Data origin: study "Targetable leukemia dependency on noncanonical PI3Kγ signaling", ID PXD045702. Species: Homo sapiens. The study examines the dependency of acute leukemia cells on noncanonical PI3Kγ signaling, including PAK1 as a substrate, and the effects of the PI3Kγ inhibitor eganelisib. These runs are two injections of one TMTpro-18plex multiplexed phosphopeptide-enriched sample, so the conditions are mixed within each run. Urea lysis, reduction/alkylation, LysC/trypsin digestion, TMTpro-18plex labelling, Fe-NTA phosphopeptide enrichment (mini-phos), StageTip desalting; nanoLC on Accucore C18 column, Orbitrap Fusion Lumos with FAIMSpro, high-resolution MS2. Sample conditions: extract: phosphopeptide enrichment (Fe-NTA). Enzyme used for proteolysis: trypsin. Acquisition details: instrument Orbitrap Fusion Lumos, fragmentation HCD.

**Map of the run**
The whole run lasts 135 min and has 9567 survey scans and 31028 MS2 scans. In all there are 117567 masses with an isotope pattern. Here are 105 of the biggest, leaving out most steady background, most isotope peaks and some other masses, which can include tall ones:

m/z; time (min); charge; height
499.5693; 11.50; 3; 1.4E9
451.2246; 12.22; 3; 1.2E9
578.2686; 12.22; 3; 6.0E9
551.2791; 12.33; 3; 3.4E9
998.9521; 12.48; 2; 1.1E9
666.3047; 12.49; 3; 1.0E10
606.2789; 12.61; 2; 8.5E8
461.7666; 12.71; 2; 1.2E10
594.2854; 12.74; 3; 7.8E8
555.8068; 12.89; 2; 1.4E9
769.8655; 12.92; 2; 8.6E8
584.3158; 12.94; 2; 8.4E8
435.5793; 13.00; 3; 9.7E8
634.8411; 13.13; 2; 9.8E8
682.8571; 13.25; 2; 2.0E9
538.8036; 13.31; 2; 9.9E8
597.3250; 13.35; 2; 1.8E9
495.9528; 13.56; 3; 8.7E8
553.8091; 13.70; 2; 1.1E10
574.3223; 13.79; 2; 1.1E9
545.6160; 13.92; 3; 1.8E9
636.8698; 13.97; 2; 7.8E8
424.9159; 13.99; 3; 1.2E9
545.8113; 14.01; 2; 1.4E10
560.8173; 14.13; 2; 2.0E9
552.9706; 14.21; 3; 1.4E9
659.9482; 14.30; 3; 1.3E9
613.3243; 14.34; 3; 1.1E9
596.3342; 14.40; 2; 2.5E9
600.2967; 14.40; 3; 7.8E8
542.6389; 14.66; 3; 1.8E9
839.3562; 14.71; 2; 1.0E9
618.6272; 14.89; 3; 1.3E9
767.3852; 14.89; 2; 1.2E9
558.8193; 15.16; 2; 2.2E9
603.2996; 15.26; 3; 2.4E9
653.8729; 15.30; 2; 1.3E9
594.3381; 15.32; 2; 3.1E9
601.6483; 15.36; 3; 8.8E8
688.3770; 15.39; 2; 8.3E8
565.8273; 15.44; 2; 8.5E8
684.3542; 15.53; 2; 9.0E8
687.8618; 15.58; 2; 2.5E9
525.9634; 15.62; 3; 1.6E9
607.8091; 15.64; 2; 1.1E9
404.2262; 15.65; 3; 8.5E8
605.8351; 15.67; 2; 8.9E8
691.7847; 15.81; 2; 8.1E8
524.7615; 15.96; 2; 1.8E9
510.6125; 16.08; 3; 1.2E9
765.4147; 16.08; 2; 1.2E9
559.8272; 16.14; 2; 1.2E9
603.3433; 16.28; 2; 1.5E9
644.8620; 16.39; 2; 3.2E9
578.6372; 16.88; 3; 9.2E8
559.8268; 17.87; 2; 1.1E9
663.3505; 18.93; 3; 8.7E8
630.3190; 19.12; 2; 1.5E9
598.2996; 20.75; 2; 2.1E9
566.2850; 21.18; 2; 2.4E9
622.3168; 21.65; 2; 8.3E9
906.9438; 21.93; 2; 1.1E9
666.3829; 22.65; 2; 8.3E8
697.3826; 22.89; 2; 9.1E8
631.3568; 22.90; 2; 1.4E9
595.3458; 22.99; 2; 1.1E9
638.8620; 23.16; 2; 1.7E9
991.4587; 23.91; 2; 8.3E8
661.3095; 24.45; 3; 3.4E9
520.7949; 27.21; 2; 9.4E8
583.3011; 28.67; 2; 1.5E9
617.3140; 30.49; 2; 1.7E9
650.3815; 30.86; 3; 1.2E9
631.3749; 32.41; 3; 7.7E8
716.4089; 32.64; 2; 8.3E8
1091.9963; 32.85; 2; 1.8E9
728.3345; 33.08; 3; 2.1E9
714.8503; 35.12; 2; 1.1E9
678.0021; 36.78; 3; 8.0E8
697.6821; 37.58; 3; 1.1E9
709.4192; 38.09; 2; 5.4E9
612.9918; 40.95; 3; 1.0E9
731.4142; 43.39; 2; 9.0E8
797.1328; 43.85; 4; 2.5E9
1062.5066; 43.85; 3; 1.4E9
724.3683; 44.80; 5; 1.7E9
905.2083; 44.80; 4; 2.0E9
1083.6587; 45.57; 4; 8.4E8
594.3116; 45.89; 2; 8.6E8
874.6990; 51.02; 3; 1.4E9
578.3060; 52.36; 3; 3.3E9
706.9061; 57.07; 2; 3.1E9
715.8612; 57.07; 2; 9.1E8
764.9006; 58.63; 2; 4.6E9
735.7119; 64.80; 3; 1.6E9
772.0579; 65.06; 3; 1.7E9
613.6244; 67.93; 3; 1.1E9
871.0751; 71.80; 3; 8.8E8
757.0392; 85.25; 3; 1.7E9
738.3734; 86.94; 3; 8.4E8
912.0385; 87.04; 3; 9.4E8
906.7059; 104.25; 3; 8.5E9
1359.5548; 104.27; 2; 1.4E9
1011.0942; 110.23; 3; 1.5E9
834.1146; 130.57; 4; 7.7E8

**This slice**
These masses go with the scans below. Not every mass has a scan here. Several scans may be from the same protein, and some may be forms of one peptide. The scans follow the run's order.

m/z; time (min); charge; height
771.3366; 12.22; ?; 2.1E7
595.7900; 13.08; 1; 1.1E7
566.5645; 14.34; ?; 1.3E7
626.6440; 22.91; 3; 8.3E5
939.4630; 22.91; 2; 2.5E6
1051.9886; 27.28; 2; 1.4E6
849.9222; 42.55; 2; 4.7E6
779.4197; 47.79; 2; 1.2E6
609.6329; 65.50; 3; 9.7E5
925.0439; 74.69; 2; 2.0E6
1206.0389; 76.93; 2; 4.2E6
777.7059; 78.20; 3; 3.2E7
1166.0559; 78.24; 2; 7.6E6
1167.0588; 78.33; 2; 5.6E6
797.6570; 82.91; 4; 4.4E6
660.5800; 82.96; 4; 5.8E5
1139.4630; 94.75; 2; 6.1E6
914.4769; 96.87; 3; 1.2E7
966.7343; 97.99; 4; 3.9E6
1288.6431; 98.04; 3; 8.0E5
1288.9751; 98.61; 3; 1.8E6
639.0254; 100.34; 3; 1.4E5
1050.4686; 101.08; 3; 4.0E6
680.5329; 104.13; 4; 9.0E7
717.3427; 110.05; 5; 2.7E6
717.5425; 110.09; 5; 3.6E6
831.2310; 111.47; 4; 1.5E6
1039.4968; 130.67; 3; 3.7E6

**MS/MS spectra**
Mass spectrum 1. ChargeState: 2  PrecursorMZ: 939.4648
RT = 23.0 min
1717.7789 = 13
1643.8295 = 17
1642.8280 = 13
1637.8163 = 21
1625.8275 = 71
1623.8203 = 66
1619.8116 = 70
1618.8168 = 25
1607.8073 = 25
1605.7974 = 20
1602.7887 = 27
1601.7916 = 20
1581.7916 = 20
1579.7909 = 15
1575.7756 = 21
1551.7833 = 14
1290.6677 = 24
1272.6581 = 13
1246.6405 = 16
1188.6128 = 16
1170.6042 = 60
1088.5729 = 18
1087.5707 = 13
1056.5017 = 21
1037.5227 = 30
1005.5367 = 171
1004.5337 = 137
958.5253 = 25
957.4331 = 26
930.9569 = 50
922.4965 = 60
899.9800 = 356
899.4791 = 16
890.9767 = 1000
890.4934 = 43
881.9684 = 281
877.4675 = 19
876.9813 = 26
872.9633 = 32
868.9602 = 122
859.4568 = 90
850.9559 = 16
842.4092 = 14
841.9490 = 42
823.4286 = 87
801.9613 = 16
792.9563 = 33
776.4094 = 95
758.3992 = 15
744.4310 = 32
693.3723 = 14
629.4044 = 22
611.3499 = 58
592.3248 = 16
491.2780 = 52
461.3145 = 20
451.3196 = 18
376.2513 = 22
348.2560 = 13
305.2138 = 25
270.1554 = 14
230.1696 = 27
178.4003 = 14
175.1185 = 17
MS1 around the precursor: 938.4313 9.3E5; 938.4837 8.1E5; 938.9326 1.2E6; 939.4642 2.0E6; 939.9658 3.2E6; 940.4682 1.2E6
Annotation: 175.1185: y1 +R, 1004.5337: y10, 376.2513: b1 +[TMTpro]-A, 491.2780: b2 +D, 592.3248: b3 +T, 693.3723: b4 +T, 1087.5707: y11-H3PO4, 1188.6128: y12-H3PO4, 776.4094: b5-H3PO4, 348.2560: a1, 305.2138: cleaved tag, 1005.5367: y10 isotope
Call: [TMTpro]-ADTTT[Phospho]PTTSAITASR, probable, 90%

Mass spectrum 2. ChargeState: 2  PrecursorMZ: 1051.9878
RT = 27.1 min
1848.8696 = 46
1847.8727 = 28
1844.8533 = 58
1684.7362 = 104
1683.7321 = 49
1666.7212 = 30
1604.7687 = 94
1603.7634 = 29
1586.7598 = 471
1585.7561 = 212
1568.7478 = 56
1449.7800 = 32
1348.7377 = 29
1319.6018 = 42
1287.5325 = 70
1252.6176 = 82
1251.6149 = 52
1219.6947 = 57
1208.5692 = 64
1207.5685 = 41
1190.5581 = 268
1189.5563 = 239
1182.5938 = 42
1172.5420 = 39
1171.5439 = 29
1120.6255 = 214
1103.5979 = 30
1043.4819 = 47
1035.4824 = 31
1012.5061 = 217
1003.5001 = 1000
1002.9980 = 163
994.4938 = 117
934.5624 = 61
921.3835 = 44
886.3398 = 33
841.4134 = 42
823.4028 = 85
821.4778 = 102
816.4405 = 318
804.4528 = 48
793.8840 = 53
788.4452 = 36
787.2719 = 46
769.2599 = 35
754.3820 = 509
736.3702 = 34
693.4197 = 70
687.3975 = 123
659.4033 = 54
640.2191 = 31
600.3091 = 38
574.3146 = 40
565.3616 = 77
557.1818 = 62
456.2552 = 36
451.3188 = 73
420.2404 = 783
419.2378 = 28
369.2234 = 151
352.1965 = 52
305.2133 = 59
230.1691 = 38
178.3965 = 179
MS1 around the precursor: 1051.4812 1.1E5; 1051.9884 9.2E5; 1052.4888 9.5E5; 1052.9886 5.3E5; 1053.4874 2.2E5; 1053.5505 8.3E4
Annotation: 369.2234: y3 +PPR, 456.2552: y4 +S, 600.3091: y6 +GS, 754.3820: y8 +PG, 921.3835: y9 +S[Phospho], 1287.5325: y13, 1683.7321: y17, 420.2404: b1 +[TMTpro]-D, 574.3146: b3 +PG, 687.3975: b4 +L, 816.4405: b5 +E, 1182.5938: b9, 352.1965: y3-NH3, 736.3702: y8-H2O, 823.4028: y9-H3PO4, 1035.4824: y11-H3PO4, 1189.5563: y13-H3PO4, 1585.7561: y17-H3PO4, 1666.7212: y17-NH3, 1251.6149: b10-H3PO4, 659.4033: a4, 788.4452: a5, 1002.9980: precursor-H3PO4++, 1043.4819: precursor-NH3++, 305.2133: cleaved tag, 1190.5581: y13-H3PO4 isotope
Call: [TMTpro]-DPGLEPGPDS[Phospho]PGGSSPPR, secure, 99%

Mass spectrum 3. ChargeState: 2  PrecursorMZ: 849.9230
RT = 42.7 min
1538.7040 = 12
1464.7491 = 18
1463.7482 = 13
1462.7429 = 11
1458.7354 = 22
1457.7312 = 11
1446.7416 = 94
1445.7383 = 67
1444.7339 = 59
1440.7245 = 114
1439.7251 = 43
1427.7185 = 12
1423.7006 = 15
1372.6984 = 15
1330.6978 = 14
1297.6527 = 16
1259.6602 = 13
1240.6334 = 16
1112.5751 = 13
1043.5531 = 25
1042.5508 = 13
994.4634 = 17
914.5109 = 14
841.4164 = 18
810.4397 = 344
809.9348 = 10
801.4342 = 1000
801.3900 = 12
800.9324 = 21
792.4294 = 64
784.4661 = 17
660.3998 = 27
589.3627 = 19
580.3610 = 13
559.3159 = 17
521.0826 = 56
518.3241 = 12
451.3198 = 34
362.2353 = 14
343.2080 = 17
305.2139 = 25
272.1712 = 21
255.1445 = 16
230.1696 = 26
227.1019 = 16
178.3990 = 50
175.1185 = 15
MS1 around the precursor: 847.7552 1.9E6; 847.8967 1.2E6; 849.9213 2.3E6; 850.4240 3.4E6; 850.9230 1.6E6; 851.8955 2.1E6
Annotation: 175.1185: y1 +R, 272.1712: y2 +P, 343.2080: y3 +A, 784.4661: y8, 1042.5508: y10 +EE, 362.2353: b1 +[TMTpro]-G, 255.1445: y2-NH3, 559.3159: b4-H3PO4, 800.9324: precursor-H3PO4++, 305.2139: cleaved tag
Call: [TMTpro]-GGAS[Phospho]EEALSAVAPR, probable, 90%

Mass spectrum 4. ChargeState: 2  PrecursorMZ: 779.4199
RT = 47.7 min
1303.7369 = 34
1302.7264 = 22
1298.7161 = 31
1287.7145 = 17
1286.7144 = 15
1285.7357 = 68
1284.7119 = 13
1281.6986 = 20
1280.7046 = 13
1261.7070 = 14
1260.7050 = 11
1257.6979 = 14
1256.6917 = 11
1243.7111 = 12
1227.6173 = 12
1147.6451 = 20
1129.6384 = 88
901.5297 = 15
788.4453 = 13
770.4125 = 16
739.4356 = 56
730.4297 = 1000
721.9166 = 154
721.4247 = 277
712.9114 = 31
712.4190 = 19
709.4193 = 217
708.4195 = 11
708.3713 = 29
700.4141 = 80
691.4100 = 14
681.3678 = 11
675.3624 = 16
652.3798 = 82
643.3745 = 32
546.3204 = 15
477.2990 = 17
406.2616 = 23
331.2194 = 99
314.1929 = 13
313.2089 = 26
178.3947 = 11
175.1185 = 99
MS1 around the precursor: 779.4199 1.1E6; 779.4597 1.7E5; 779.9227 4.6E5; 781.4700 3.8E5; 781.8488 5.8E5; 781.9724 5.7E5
Annotation: 175.1185: y1 +R, 331.2194: y2 +R, 406.2616: b1 +[TMTpro]-T, 477.2990: b2 +A, 1227.6173: b8, 313.2089: y2-H2O, 314.1929: y2-NH3, 546.3204: b3-H3PO4, 675.3624: b4-H3PO4, 788.4453: b5-H3PO4, 901.5297: b6-H3PO4, 1129.6384: b8-H3PO4, 1285.7357: b9-H3PO4, 643.3745: b9-H3PO4++, 730.4297: precursor-H3PO4++, 770.4125: precursor-H2O++
Call: [TMTpro]-TAS[Phospho]ELLLDRR, secure, 99%

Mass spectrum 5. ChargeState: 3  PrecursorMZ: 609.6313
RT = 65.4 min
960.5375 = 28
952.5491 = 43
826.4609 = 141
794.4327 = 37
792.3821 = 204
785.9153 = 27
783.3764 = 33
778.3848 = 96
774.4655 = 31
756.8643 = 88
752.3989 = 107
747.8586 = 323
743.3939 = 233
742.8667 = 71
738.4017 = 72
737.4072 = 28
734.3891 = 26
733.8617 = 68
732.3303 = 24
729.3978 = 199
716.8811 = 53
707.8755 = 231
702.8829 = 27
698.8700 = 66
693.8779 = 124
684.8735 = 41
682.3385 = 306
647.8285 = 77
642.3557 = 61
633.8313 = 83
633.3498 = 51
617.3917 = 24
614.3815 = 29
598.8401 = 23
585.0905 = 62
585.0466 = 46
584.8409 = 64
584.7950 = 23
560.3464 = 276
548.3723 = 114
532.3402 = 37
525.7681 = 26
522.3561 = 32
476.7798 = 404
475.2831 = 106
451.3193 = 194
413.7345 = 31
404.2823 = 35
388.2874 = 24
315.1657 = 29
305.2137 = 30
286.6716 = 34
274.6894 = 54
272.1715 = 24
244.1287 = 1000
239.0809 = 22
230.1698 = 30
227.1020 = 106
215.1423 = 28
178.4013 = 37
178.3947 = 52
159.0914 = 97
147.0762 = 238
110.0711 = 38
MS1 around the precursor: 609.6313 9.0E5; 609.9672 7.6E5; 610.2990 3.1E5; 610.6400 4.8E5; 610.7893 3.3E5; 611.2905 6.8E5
Annotation: 147.0762: y1 +Q, 244.1287: y2 +P, 315.1657: y3 +A, 404.2823: b1 +[TMTpro]-V, 525.7681: b6++, 647.8285: b8++ +PF, 756.8643: b10++ +SM, 792.3821: b11++ +A, 227.1020: y2-NH3, 952.5491: b6-H3PO4, 476.7798: b6-H3PO4++, 598.8401: b8-H3PO4++, 642.3557: b9-H3PO4++, 682.3385: b9-H2O++, 707.8755: b10-H3PO4++, 747.8586: b10-H2O++, 743.3939: b11-H3PO4++, 783.3764: b11-H2O++, 305.2137: cleaved tag
Call: [TMTpro]-VERPPS[Phospho]PFSMAPQ, secure, 99%

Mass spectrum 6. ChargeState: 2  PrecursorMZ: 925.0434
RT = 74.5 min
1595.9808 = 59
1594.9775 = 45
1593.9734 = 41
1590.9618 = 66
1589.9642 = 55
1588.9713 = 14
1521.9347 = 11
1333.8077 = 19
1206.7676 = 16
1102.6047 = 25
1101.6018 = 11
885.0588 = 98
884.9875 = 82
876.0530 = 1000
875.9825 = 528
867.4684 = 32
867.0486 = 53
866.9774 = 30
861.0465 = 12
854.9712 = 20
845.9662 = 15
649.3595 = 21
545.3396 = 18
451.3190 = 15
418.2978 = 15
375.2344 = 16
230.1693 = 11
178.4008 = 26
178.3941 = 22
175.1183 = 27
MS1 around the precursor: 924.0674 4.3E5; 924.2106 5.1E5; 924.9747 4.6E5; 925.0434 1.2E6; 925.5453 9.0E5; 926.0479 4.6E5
Annotation: 175.1183: y1 +R, 375.2344: y3 +SL, 545.3396: y5 +AV, 418.2978: b1 +[TMTpro]-L, 1333.8077: y10-H3PO4, 1206.7676: b6-H3PO4, 876.0530: precursor-H3PO4++
Call: [TMTpro]-LSSK[TMTpro]LS[Phospho]AVSLR, outside chance, 30% or [TMTpro]-LSS[Phospho]K[TMTpro]LSAVSLR, outside chance, 30% or [TMTpro]-LS[Phospho]SK[TMTpro]LSAVSLR, outside chance, 30%
The doubt is over which residue is modified.

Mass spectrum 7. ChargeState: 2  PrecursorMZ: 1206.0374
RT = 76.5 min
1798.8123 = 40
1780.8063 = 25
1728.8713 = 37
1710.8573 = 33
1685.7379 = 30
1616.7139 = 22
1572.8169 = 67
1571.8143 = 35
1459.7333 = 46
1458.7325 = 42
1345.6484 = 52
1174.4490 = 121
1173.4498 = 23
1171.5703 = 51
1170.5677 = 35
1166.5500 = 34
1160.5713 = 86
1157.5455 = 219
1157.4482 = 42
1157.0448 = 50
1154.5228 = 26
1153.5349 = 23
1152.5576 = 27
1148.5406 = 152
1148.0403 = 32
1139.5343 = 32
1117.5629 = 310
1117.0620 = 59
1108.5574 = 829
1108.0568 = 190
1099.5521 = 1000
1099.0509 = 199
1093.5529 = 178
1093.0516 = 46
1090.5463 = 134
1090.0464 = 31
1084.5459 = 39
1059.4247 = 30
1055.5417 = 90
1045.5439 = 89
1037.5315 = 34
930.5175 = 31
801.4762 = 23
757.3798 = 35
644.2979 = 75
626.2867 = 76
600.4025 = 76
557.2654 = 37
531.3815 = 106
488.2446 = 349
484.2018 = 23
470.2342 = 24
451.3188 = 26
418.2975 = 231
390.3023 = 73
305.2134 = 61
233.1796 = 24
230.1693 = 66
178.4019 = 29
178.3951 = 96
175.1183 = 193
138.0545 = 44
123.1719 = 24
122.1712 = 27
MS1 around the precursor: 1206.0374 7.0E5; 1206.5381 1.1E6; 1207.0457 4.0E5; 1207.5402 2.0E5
Annotation: 175.1183: y1 +R, 488.2446: y4 +PTD, 418.2975: b1 +[TMTpro]-L, 531.3815: b2 +L, 470.2342: y4-H2O, 557.2654: y5-H3PO4, 644.2979: y6-H3PO4, 757.3798: y7-H3PO4, 1055.5417: y10-H3PO4, 1170.5677: y11-H3PO4, 600.4025: b3-H3PO4, 801.4762: b5-H3PO4, 930.5175: b6-H3PO4, 1045.5439: b7-H3PO4, 1160.5713: b8-H3PO4, 1345.6484: b10-H3PO4, 1458.7325: b11-H3PO4, 1571.8143: b12-H3PO4, 390.3023: a1, 1157.0448: precursor-H3PO4++, 305.2134: cleaved tag, 1459.7333: b11-H3PO4 isotope
Call: [TMTpro]-LLS[Phospho]SNEDDANILSS[Phospho]PTDR, favoured, 80% or [TMTpro]-LLSS[Phospho]NEDDANILSS[Phospho]PTDR, outside chance, 15%
The doubt is over which residue is modified.

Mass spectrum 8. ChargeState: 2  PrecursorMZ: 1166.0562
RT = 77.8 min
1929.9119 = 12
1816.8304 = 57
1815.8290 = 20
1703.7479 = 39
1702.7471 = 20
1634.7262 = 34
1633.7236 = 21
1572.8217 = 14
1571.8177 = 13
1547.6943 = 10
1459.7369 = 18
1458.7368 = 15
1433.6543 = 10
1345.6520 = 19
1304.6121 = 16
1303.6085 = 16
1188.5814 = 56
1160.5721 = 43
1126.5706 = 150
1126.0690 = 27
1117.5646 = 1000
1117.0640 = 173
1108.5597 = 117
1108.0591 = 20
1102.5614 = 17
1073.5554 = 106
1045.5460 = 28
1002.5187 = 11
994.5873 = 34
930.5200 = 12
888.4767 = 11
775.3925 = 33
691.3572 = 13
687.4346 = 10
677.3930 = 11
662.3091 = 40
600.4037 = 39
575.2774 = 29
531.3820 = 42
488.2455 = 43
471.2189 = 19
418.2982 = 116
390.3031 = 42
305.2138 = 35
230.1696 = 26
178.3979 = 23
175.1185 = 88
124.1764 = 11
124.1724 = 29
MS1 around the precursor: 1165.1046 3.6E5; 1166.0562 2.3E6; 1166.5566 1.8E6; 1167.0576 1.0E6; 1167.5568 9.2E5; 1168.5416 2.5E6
Annotation: 175.1185: y1 +R, 488.2455: y4 +PTD, 575.2774: y5 +S, 662.3091: y6 +S, 775.3925: y7 +L, 888.4767: y8 +I, 1002.5187: y9 +N, 1073.5554: y10 +A, 1188.5814: y11 +D, 1303.6085: y12 +D, 1633.7236: y15 +SNE, 418.2982: b1 +[TMTpro]-L, 531.3820: b2 +L, 471.2189: y4-NH3, 1702.7471: y16-H3PO4, 1815.8290: y17-H3PO4, 600.4037: b3-H3PO4, 687.4346: b4-H3PO4, 930.5200: b6-H3PO4, 1045.5460: b7-H3PO4, 1160.5721: b8-H3PO4, 1345.6520: b10-H3PO4, 1458.7368: b11-H3PO4, 1571.8177: b12-H3PO4, 390.3031: a1, 1117.0640: precursor-H3PO4++, 305.2138: cleaved tag, 1304.6121: y12 isotope, 1459.7369: b11-H3PO4 isotope, 1572.8217: b12-H3PO4 isotope, 1634.7262: y15 isotope, 1703.7479: y16-H3PO4 isotope
Call: [TMTpro]-LLS[Phospho]SNEDDANILSSPTDR, probable, 95%

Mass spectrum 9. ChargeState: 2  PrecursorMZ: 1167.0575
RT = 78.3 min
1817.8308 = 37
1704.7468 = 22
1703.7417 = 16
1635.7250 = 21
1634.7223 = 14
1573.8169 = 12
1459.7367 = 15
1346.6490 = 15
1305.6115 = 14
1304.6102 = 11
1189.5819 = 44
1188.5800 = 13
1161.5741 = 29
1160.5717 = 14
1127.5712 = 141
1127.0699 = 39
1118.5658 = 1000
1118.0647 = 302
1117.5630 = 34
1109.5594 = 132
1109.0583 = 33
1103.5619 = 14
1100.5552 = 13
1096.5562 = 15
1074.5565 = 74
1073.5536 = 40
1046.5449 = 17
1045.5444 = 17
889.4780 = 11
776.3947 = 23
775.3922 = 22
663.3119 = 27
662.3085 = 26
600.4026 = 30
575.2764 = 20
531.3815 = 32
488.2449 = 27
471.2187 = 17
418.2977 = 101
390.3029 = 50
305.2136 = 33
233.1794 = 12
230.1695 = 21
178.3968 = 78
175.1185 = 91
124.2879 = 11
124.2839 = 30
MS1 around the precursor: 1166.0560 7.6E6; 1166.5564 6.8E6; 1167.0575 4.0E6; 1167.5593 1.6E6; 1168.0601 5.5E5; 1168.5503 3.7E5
Annotation: 175.1185: y1 +R, 488.2449: y4 +PTD, 575.2764: y5 +S, 662.3085: y6 +S, 775.3922: y7 +L, 1073.5536: y10 +ANI, 1188.5800: y11 +D, 418.2977: b1 +[TMTpro]-L, 531.3815: b2 +L, 471.2187: y4-NH3, 600.4026: b3-H3PO4, 1045.5444: b7-H3PO4, 1160.5717: b8-H3PO4, 390.3029: a1, 305.2136: cleaved tag, 663.3119: y6 isotope, 776.3947: y7 isotope, 1046.5449: b7-H3PO4 isotope, 1074.5565: y10 isotope, 1161.5741: b8-H3PO4 isotope, 1189.5819: y11 isotope
Call: [TMTpro]-LLS[Phospho]SNEDDANILSSPTDR selected as M+2, favoured, 70% or [TMTpro]-LLSS[Phospho]NEDDANILSSPTDR selected as M+2, outside chance, 20% or [TMTpro]-LLSS[Phospho]NEDDAN[Deamidated]ILSSPTDR selected as M+1, outside chance, 5%

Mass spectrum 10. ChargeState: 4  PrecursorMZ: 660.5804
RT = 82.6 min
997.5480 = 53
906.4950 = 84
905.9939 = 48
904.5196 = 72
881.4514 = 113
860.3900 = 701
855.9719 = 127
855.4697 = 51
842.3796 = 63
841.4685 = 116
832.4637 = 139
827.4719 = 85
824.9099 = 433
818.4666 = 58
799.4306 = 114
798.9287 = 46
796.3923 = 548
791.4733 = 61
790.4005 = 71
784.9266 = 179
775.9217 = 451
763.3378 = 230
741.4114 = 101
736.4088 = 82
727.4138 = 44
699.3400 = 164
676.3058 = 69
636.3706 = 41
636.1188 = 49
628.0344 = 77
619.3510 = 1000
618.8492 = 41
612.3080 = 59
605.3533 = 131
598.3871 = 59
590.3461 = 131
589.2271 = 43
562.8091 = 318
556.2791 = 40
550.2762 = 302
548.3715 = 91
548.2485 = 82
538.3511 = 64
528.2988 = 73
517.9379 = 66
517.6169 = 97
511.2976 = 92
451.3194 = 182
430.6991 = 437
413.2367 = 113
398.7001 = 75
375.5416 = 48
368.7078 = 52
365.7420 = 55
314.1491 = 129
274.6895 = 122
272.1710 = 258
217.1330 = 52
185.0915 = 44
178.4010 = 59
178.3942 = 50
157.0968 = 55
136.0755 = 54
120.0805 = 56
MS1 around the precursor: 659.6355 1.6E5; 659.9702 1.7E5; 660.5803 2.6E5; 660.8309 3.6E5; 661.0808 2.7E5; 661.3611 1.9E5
Annotation: 272.1710: y2 +PR, 548.2485: y4 +M[Oxidation]E, 676.3058: y5 +Q, 763.3378: y6 +S, 860.3900: y7 +P, 430.6991: y7++, 528.2988: b6++, 790.4005: b10++, 556.2791: b11+++ +S, 612.3080: y5-CH4SO, 699.3400: y6-CH4SO, 796.3923: y7-CH4SO, 842.3796: y7-H2O, 398.7001: y7-CH4SO++, 562.8091: b7-H3PO4++, 619.3510: b8-H3PO4++, 741.4114: b10-H3PO4++, 784.9266: b11-H3PO4++, 824.9099: b11-H2O++, 841.4685: b12-H3PO4++, 881.4514: b12-H2O++, 997.5480: b15-H3PO4++, 157.0968: int. PS-CO, 185.0915: int. PS, 589.2271: int. PSQM[Oxidation]E, 120.0805: immonium F
Call: [TMTpro]-ELTNRHS[Phospho]LPFSLPSQM[Oxidation]EPR, probable, 95%

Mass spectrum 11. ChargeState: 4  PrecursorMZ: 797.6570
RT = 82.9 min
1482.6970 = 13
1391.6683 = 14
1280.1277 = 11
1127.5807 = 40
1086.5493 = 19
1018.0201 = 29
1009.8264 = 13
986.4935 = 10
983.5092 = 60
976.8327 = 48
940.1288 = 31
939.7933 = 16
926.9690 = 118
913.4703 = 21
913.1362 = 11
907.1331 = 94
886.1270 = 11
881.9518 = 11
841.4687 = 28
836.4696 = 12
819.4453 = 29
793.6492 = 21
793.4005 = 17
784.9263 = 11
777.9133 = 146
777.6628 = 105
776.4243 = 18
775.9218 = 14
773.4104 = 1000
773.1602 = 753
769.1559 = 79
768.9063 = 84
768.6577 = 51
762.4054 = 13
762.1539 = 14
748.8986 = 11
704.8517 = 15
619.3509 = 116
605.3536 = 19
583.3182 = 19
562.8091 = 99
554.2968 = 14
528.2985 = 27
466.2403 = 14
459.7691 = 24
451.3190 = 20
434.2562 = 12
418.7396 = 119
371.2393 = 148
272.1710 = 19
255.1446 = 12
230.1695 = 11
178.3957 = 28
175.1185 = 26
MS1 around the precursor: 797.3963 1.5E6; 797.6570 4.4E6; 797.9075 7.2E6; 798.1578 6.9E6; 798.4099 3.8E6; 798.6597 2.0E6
Against scan 10, this peptide measures about 548.31 Da heavier. Recurring here: that scan's b6++ and y2. Shifted by that mass, divided by the ion's charge: that scan's y7++ to 704.8517 (y12++ here).
Annotation: 175.1185: y1 +R, 272.1710: y2 +P, 371.2393: y3 +V, 583.3182: y5 +PD, 836.4696: y7 +PR, 418.7396: y7++, 704.8517: y12++, 926.9690: y16++, 983.5092: y17++ +L, 434.2562: b1 +[TMTpro]-E, 459.7691: b5++, 528.2985: b6++ +H, 939.7933: b21+++, 255.1446: y2-NH3, 819.4453: y7-NH3, 1391.6683: y12-NH3, 1018.0201: y18-H3PO4++, 1086.5493: y19-H3PO4++, 562.8091: b7-H3PO4++, 619.3509: b8-H3PO4++, 784.9263: b11-H3PO4++, 841.4687: b12-H3PO4++, 881.9518: b12-NH3++, 1127.5807: b17-H3PO4++, 773.1602: precursor-H3PO4++++, 793.4005: precursor-NH3++++, 466.2403: int. PRPD, 773.4104: precursor-H3PO4++++ isotope, 793.6492: precursor-NH3++++ isotope, 940.1288: b21+++ isotope
Call: [TMTpro]-ELTNRHS[Phospho]LPFSLPSQMEPRPDVPR, secure, 99%

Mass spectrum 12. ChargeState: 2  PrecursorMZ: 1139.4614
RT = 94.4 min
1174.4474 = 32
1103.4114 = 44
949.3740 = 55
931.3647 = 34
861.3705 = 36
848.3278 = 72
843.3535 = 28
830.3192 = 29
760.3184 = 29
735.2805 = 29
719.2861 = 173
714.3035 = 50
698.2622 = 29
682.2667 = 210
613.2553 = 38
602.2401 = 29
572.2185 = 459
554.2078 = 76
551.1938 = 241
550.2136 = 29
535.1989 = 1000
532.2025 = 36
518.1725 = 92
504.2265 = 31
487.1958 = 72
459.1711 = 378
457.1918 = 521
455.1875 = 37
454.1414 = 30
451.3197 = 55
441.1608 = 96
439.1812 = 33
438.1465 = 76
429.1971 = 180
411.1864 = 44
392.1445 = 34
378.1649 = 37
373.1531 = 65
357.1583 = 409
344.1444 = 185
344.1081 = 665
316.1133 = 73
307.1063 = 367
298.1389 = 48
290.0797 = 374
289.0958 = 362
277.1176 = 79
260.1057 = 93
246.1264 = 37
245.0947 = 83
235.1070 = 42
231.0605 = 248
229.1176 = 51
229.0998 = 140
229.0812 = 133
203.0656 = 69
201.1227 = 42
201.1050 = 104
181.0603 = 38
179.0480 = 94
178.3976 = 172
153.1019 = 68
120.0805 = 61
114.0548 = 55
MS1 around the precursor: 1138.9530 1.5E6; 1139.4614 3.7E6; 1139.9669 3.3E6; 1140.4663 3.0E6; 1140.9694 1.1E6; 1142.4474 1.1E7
Annotation: no ion series assigned
Call: unassigned

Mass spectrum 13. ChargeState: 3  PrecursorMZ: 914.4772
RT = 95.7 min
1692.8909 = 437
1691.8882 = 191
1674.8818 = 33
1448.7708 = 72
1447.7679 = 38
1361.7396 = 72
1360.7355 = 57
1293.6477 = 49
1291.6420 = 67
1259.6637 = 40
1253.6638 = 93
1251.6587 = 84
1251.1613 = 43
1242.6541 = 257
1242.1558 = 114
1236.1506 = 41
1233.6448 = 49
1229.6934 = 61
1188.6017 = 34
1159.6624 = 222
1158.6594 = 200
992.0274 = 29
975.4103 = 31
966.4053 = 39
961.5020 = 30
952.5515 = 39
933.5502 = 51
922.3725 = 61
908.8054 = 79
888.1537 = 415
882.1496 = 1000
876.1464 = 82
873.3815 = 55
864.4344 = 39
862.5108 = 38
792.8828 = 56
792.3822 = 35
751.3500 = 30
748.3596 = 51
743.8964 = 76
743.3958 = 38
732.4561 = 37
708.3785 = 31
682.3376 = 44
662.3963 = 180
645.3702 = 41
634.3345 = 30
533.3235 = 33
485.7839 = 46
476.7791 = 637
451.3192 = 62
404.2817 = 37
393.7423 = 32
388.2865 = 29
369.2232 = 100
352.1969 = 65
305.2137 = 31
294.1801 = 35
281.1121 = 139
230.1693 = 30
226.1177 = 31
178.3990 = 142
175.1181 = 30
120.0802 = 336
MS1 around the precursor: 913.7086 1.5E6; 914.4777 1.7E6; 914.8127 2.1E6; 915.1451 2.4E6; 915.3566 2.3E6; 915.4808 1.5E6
Against scan 5, the neutral mass is about 914.54 Da heavier. Shared peaks include that scan's b1 and b11++. Shifted by that mass: scan 5's y2 to 1158.6594 (y11 here), y3 to 1229.6934 (y12 here).
Annotation: 175.1181: y1 +R, 369.2232: y3 +PP, 662.3963: y6 +PPV, 862.5108: y8 +SL, 933.5502: y9 +A, 1158.6594: y11 +PQ, 1229.6934: y12 +A, 1360.7355: y13 +M, 1447.7679: y14 +S, 1691.8882: y16 +PF, 404.2817: b1 +[TMTpro]-V, 533.3235: b2 +E, 393.7423: b4++ +RP, 792.3822: b11++, 352.1969: y3-NH3, 645.3702: y6-NH3, 952.5515: b6-H3PO4, 476.7791: b6-H3PO4++, 682.3376: b9-H2O++, 743.3958: b11-H3PO4++, 908.8054: precursor-NH3+++, 294.1801: int. PPV, 120.0802: immonium F, 305.2137: cleaved tag, 792.8828: b11++ isotope, 1159.6624: y11 isotope, 1361.7396: y13 isotope
Call: [TMTpro]-VERPPS[Phospho]PFSMAPQASLPPVPPR, secure, 99%

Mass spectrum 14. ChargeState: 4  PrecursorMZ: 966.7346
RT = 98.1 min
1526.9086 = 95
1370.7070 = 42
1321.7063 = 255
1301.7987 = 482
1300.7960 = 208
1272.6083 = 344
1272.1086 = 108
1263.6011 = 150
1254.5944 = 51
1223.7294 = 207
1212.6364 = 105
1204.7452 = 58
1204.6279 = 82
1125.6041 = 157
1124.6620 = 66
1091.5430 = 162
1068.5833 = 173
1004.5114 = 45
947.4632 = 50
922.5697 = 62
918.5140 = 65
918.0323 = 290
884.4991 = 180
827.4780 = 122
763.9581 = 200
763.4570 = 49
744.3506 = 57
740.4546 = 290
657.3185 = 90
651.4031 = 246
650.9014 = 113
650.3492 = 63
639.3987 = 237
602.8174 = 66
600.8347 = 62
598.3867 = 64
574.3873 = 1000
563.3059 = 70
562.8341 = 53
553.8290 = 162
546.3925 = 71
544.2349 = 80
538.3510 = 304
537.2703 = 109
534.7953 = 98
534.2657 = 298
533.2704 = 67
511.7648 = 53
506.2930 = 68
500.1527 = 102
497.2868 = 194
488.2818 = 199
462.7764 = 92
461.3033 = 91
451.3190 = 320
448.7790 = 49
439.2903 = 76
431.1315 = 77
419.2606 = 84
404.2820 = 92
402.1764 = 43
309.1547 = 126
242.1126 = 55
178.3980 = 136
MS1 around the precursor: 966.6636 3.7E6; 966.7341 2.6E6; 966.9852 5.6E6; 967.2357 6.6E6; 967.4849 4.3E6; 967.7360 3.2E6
Annotation: 451.3190: y1 +K[TMTpro], 538.3510: y2 +S, 639.3987: y3 +T, 827.4780: y5 +ST, 884.4991: y6 +G, 1068.5833: y8 +PS, 534.7953: y8++, 1125.6041: y9 +G, 563.3059: y9++, 1212.6364: y10 +S, 1370.7070: y12 +GT, 1272.1086: y25++, 404.2820: b1 +[TMTpro]-V, 461.3033: b2 +G, 574.3873: b3 +L, 1321.7063: b10, 1263.6011: y25-NH3++, 1004.5114: b7-H2O, 1091.5430: b8-H2O, 1124.6620: b9-H3PO4, 1204.6279: b9-H2O, 1223.7294: b10-H3PO4, 546.3925: a3, 242.1126: int. PGS, 544.2349: int. PGSSSQ
Call: [TMTpro]-VGLPS[Phospho]PSSLVPGSSSQLSGNGNSGTSGPSGSTTSK[TMTpro], probable, 90%

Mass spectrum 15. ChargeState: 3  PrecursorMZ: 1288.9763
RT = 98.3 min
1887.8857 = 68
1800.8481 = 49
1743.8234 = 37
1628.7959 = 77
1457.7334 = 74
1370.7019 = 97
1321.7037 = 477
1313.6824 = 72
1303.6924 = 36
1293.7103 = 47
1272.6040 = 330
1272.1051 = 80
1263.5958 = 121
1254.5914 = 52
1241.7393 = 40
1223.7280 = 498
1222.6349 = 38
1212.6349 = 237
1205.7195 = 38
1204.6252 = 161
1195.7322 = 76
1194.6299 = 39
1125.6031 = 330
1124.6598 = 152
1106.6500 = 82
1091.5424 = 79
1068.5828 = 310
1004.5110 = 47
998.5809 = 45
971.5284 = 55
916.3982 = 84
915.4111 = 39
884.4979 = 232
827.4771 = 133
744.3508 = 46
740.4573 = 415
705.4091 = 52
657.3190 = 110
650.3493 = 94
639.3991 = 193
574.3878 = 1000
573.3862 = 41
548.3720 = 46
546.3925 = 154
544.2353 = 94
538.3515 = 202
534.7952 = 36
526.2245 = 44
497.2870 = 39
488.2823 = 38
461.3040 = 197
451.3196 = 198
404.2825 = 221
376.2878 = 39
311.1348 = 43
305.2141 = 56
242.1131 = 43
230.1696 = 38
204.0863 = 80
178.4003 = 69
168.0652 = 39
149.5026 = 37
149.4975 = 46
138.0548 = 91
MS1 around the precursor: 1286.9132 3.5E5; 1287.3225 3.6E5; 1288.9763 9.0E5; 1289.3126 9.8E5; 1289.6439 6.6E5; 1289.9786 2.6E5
Annotation: 451.3196: y1 +K[TMTpro], 538.3515: y2 +S, 639.3991: y3 +T, 827.4771: y5 +ST, 884.4979: y6 +G, 971.5284: y7 +S, 1068.5828: y8 +P, 534.7952: y8++, 1125.6031: y9 +G, 1212.6349: y10 +S, 1313.6824: y11 +T, 1370.7019: y12 +G, 1457.7334: y13 +S, 1628.7959: y15 +GN, 1272.1051: y25++, 404.2825: b1 +[TMTpro]-V, 461.3040: b2 +G, 574.3878: b3 +L, 1222.6349: b9, 1321.7037: b10 +V, 1194.6299: y10-H2O, 1263.5958: y25-NH3++, 1004.5110: b7-H2O, 1091.5424: b8-H2O, 1124.6598: b9-H3PO4, 1204.6252: b9-H2O, 1223.7280: b10-H3PO4, 1303.6924: b10-H2O, 376.2878: a1, 546.3925: a3, 1293.7103: a10, 242.1131: int. PGS, 544.2353: int. PGSSSQ, 305.2141: cleaved tag, 1272.6040: y25++ isotope
Call: [TMTpro]-VGLPS[Phospho]PSSLVPGSSSQLSGNGNSGTSGPSGSTTSK[TMTpro] selected as M+1, favoured, 75% or [TMTpro]-VGLPSPS[Phospho]SLVPGSSSQLSGN[Deamidated]GNSGTSGPSGSTTSK[TMTpro], outside chance, 25%

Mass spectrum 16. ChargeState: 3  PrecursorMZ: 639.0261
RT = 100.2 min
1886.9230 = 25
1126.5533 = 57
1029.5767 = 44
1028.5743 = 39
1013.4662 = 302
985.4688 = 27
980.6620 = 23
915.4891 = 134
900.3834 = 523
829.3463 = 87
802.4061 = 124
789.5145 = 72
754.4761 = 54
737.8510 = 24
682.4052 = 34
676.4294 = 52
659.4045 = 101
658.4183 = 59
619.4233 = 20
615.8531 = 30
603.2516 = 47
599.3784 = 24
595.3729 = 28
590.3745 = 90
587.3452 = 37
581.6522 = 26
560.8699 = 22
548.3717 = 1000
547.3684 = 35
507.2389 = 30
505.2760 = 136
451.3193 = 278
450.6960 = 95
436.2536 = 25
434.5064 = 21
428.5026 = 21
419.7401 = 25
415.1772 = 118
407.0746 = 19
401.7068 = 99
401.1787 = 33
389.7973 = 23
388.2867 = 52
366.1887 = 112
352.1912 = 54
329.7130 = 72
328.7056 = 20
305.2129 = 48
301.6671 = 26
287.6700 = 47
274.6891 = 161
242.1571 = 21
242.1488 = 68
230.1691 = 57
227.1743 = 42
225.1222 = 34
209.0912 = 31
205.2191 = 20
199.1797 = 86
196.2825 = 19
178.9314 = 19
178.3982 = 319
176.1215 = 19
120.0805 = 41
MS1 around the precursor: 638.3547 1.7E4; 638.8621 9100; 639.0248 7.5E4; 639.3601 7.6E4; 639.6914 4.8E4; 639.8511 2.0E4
Annotation: 451.3193: y1 +K[TMTpro], 548.3717: y2 +P, 274.6891: y2++, 676.4294: y3 +Q, 789.5145: y4 +L, 436.2536: b1 +[TMTpro]-M, 603.2516: b2 +S[Phospho], 829.3463: b4 +PE, 900.3834: b5 +A, 1013.4662: b6 +L, 1126.5533: b7 +I, 658.4183: y3-H2O, 659.4045: y3-NH3, 599.3784: y8-H2O++, 505.2760: b2-H3PO4, 802.4061: b5-H3PO4, 915.4891: b6-H3PO4, 1028.5743: b7-H3PO4, 985.4688: a6, 199.1797: int. LI-CO, 227.1743: int. LI, 242.1488: int. LQ, 305.2129: cleaved tag, 1029.5767: b7-H3PO4 isotope
Call: [TMTpro]-MS[Phospho]PEALILQPK[TMTpro], secure, 99%

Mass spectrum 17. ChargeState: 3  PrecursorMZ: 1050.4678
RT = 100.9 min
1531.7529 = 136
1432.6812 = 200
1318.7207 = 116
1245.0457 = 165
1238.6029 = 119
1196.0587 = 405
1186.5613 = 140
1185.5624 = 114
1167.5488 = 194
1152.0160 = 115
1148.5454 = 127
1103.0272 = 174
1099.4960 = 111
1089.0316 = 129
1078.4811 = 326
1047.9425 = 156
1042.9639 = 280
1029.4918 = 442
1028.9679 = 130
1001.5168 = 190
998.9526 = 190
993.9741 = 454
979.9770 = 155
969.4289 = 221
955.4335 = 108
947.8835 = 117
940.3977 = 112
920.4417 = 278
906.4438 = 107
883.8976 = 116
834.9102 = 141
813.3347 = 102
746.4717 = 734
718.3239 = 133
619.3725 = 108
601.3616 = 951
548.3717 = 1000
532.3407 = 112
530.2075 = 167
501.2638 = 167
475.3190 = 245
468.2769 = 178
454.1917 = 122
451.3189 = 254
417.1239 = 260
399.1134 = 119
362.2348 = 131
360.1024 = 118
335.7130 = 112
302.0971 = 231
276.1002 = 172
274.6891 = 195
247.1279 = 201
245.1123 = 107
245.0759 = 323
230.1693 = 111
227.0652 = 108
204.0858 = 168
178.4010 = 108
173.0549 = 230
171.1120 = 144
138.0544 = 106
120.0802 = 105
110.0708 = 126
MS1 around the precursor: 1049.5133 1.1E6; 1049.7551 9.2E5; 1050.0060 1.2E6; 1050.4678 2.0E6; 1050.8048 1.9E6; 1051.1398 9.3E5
Annotation: 247.1279: y2 +DL, 718.3239: y7, 362.2348: b1 +[TMTpro]-G, 475.3190: b2 +I, 532.3407: b3 +G, 619.3725: b4 +S, 1099.4960: b8, 883.8976: b15++, 969.4289: b17++ +GN, 1042.9639: b18++ +F, 1078.4811: b19++ +A, 1152.0160: b20++ +F, 1245.0457: b22++ +EG, 530.2075: y5-H2O, 601.3616: b4-H2O, 1001.5168: b8-H3PO4, 1432.6812: b13-H3PO4, 1531.7529: b14-H3PO4, 834.9102: b15-H3PO4++, 920.4417: b17-H3PO4++, 993.9741: b18-H3PO4++, 1029.4918: b19-H3PO4++, 1103.0272: b20-H3PO4++, 1167.5488: b21-H3PO4++, 1196.0587: b22-H3PO4++, 171.1120: int. IG, 173.0549: int. GD, 227.0652: int. DE-H2O, 245.0759: int. DE, 302.0971: int. GDE, 360.1024: int. DED, 417.1239: int. GDED, 110.0708: immonium H, 120.0802: immonium F
Call: [TMTpro]-GIGSPS[Phospho]TDASASDVHGNFAFEGIGDEDL, uncertain, 60% or [TMTpro]-GIGS[Phospho]PSTDASASDVHGNFAFEGIGDEDL, outside chance, 25% or [TMTpro]-GIGSPST[Phospho]DASASDVHGNFAFEGIGDEDL, outside chance, 15%
The doubt is over which residue is modified.

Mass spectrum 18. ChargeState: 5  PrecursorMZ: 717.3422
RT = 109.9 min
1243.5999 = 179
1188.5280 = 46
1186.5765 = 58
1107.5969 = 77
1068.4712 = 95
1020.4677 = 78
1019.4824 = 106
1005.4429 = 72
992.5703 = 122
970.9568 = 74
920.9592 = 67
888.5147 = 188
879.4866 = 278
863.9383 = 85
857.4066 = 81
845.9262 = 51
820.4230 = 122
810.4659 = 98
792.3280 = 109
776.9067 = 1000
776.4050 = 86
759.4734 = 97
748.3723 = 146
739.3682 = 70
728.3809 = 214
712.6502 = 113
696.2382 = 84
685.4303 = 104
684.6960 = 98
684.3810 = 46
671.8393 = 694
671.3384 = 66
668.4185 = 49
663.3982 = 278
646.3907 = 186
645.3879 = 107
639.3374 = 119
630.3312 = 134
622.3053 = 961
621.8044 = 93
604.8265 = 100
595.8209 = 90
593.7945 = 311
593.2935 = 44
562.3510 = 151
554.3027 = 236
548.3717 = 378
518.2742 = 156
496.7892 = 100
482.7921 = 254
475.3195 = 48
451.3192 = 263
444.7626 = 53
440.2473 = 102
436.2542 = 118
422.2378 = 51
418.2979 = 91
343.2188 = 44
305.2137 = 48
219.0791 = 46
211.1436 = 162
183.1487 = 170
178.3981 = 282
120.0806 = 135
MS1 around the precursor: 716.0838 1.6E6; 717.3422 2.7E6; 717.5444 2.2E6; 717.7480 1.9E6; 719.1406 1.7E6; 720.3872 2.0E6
Annotation: 451.3192: y1 +K[TMTpro], 548.3717: y2 +P, 685.4303: y3 +H, 343.2188: y3++, 1186.5765: y7, 593.7945: y7++, 1243.5999: y8 +G, 622.3053: y8++, 671.8393: y9++ +V, 728.3809: y10++ +L, 776.9067: y11++ +P, 518.2742: y11+++, 820.4230: y12++ +S, 863.9383: y13++ +S, 920.9592: y14++ +N, 418.2979: b1 +[TMTpro]-L, 475.3195: b2 +G, 562.3510: b3 +S, 663.3982: b4 +T, 810.4659: b5 +F, 645.3879: b4-H2O, 879.4866: b6-H3PO4, 992.5703: b7-H3PO4, 1107.5969: b8-H3PO4, 183.1487: int. PL-CO, 211.1436: int. PL, 219.0791: int. SM, 120.0806: immonium F, 305.2137: cleaved tag
Call: [TMTpro]-LGSTFS[Phospho]LDTSMSMNSSPLVGPEC[Carbamidomethyl]DHPK[TMTpro], secure, 99%

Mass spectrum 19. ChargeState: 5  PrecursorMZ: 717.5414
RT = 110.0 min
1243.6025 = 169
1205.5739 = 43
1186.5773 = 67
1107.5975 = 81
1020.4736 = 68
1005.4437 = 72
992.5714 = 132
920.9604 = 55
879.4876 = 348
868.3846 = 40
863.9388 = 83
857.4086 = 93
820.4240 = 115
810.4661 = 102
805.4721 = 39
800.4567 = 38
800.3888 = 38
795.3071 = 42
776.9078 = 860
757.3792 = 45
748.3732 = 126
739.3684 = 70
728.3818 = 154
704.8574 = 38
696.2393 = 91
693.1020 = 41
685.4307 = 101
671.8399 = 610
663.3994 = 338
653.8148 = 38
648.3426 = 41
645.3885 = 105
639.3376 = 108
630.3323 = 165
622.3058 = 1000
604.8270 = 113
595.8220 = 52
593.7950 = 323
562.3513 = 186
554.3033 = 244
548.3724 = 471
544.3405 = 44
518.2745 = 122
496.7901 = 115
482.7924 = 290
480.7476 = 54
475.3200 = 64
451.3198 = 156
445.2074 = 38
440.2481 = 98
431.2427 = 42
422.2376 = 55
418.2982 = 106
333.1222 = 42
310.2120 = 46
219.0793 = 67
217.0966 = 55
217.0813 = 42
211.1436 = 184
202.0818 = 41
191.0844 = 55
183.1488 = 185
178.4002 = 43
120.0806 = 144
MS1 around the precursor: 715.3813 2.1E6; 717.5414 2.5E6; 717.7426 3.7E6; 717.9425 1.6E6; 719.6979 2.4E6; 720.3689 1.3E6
Annotation: 451.3198: y1 +K[TMTpro], 548.3724: y2 +P, 685.4307: y3 +H, 800.4567: y4 +D, 480.7476: y5++ +C[Carbamidomethyl], 1186.5773: y7 +PE, 593.7950: y7++, 1243.6025: y8 +G, 622.3058: y8++, 671.8399: y9++ +V, 728.3818: y10++ +L, 776.9078: y11++ +P, 518.2745: y11+++, 820.4240: y12++ +S, 863.9388: y13++ +S, 920.9604: y14++ +N, 418.2982: b1 +[TMTpro]-L, 475.3200: b2 +G, 562.3513: b3 +S, 663.3994: b4 +T, 810.4661: b5 +F, 1205.5739: b8 +S[Phospho]LD, 544.3405: b3-H2O, 645.3885: b4-H2O, 879.4876: b6-H3PO4, 992.5714: b7-H3PO4, 1107.5975: b8-H3PO4, 183.1488: int. PL-CO, 191.0844: int. SM-CO, 202.0818: int. NS, 211.1436: int. PL, 217.0813: int. DT, 219.0793: int. SM, 310.2120: int. PLV, 333.1222: int. SMN, 120.0806: immonium F
Call: [TMTpro]-LGSTFS[Phospho]LDTSMSMNSSPLVGPEC[Carbamidomethyl]DHPK[TMTpro] selected as M+1, secure, 98%

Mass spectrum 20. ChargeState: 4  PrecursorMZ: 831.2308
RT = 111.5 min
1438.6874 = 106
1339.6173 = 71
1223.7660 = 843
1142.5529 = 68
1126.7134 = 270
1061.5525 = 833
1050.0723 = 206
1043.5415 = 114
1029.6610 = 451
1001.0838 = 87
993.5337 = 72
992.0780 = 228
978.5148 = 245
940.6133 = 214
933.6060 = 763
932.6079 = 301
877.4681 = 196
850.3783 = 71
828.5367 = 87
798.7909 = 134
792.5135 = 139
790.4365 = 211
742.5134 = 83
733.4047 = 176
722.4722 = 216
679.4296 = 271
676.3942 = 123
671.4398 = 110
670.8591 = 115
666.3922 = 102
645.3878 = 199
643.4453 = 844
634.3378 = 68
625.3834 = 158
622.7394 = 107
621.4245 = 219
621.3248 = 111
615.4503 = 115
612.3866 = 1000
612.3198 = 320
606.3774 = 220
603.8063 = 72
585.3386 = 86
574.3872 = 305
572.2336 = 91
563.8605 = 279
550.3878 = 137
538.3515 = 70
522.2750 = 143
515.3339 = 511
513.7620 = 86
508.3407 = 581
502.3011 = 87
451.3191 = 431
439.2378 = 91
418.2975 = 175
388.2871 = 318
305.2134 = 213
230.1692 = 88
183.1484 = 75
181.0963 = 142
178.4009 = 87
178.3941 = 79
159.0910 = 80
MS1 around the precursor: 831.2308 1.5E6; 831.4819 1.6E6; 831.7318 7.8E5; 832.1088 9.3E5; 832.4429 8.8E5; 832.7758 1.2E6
Annotation: 451.3191: y1 +K[TMTpro], 508.3407: y2 +G, 621.4245: y3 +L, 722.4722: y4 +T, 932.6079: y6 +PL, 1029.6610: y7 +P, 515.3339: y7++, 1126.7134: y8 +P, 563.8605: y8++, 1223.7660: y9 +P, 612.3866: y9++, 828.5367: y10++ +K[TMTpro], 933.6060: y12++ +PL, 622.7394: y12+++, 418.2975: b1 +[TMTpro]-I, 676.3942: b4 +GSN, 790.4365: b5 +N, 877.4681: b6 +S, 978.5148: b7 +T, 1050.0723: b14++, 1061.5525: b8-H3PO4, 1339.6173: b10-H2O, 1438.6874: b11-H2O, 1001.0838: b14-H3PO4++, 502.3011: int. PPPPL, 643.4453: int. PLK[TMTpro], 742.5134: int. VPLK[TMTpro], 940.6133: int. PTVPLK[TMTpro], 305.2134: cleaved tag
Call: [TMTpro]-IGSNNSTT[Phospho]PTVPLK[TMTpro]PPPPLTLGK[TMTpro], probable, 95%

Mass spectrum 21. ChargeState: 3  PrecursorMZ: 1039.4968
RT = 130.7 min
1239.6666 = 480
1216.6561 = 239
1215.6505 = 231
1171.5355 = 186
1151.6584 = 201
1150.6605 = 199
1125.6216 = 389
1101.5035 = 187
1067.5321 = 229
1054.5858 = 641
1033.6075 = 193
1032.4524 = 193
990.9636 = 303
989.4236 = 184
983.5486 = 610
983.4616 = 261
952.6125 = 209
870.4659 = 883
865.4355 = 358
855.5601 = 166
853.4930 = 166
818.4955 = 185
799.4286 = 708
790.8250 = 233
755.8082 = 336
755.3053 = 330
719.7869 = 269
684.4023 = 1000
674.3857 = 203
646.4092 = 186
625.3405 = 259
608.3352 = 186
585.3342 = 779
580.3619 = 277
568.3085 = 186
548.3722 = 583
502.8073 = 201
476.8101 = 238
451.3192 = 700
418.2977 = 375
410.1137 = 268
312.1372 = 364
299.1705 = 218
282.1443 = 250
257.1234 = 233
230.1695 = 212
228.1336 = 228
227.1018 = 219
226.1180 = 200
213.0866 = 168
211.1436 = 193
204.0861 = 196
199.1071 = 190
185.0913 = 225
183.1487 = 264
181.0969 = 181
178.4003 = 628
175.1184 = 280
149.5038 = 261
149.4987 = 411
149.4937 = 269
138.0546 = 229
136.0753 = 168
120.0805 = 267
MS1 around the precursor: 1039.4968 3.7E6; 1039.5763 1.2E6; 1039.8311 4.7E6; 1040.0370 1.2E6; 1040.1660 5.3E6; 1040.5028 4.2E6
Annotation: 175.1184: y1 +R, 585.3342: y5, 684.4023: y6 +V, 799.4286: y7 +D, 870.4659: y8 +A, 983.5486: y9 +L, 1054.5858: y10 +A, 1125.6216: y11 +A, 1239.6666: y12 +N, 185.0913: b2 +[Acetyl]-AA, 282.1443: b3 +P, 989.4236: b9, 568.3085: y5-NH3, 257.1234: int. NAA, 299.1705: int. ALN, 410.1137: int. PMT[Phospho], 136.0753: immonium Y
Call: [Acetyl]-AAPMT[Phospho]PAARPEDYEAALNAALADVPELAR, probable, 90%

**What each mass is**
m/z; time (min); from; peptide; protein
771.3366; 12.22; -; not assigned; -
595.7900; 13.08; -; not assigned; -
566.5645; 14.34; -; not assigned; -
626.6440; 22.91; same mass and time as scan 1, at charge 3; [TMTpro]-ADTTT[Phospho]PTTSAITASR; BRD3
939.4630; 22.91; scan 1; [TMTpro]-ADTTT[Phospho]PTTSAITASR; BRD3
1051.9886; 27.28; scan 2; [TMTpro]-DPGLEPGPDS[Phospho]PGGSSPPR; PIEZO1
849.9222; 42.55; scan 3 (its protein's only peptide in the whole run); [TMTpro]-GGAS[Phospho]EEALSAVAPR; SYNJ2 (rests on one peptide)
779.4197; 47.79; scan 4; [TMTpro]-TAS[Phospho]ELLLDRR; PIEZO1
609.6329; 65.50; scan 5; [TMTpro]-VERPPS[Phospho]PFSMAPQ; CBL
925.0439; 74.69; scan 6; [TMTpro]-LSSK[TMTpro]LS[Phospho]AVSLR (site uncertain); SNX17
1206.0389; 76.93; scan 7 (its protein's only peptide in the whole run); [TMTpro]-LLS[Phospho]SNEDDANILSS[Phospho]PTDR (site uncertain); MED24 (rests on one peptide)
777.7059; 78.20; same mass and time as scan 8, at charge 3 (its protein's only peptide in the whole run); [TMTpro]-LLS[Phospho]SNEDDANILSSPTDR; MED24 (rests on one peptide)
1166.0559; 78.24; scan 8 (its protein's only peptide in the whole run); [TMTpro]-LLS[Phospho]SNEDDANILSSPTDR; MED24 (rests on one peptide)
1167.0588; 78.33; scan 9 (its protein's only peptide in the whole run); [TMTpro]-LLS[Phospho]SNEDDANILSSPTDR selected as M+2 (modification uncertain); MED24 (rests on one peptide)
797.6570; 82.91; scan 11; [TMTpro]-ELTNRHS[Phospho]LPFSLPSQMEPRPDVPR; CBL
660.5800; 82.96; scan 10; [TMTpro]-ELTNRHS[Phospho]LPFSLPSQM[Oxidation]EPR; CBL
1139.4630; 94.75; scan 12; not assigned; -
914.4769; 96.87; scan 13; [TMTpro]-VERPPS[Phospho]PFSMAPQASLPPVPPR; CBL
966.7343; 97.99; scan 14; [TMTpro]-VGLPS[Phospho]PSSLVPGSSSQLSGNGNSGTSGPSGSTTSK[TMTpro]; INTS12
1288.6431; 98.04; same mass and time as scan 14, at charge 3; [TMTpro]-VGLPS[Phospho]PSSLVPGSSSQLSGNGNSGTSGPSGSTTSK[TMTpro]; INTS12
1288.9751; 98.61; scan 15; [TMTpro]-VGLPS[Phospho]PSSLVPGSSSQLSGNGNSGTSGPSGSTTSK[TMTpro] selected as M+1 (modification uncertain); INTS12
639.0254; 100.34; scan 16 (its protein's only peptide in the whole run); [TMTpro]-MS[Phospho]PEALILQPK[TMTpro]; TBC1D22A (rests on one peptide)
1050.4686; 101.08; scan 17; [TMTpro]-GIGSPS[Phospho]TDASASDVHGNFAFEGIGDEDL (site uncertain); SNX17
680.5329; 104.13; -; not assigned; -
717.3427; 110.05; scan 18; [TMTpro]-LGSTFS[Phospho]LDTSMSMNSSPLVGPEC[Carbamidomethyl]DHPK[TMTpro]; CBL
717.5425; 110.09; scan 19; [TMTpro]-LGSTFS[Phospho]LDTSMSMNSSPLVGPEC[Carbamidomethyl]DHPK[TMTpro] selected as M+1; CBL
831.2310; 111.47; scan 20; [TMTpro]-IGSNNSTT[Phospho]PTVPLK[TMTpro]PPPPLTLGK[TMTpro]; INTS12
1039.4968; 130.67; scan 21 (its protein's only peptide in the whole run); [Acetyl]-AAPMT[Phospho]PAARPEDYEAALNAALADVPELAR; GBE1 (rests on one peptide)

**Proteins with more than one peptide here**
- Scans 2 and 4: 2 peptides of Piezo-type mechanosensitive ion channel component 1 (PIEZO1, Q92508). These scans cover residues 1382-1399 and 1644-1653 of its 2521 residues.
- Scans 5, 10, 11, 13, 18 and 19: 5 peptides of E3 ubiquitin-protein ligase CBL (CBL, P22681). These scans cover residues 478-499 and 613-663 of its 906 residues.
- Scans 6 and 17: 2 peptides of Sorting nexin-17 (SNX17, Q15036). These scans cover residues 432-470 of its 470 residues.
- Scans 14, 15 and 20: 2 peptides of Integrator complex subunit 12 (INTS12, Q96CB8). These scans cover residues 348-370 and 385-419 of its 462 residues.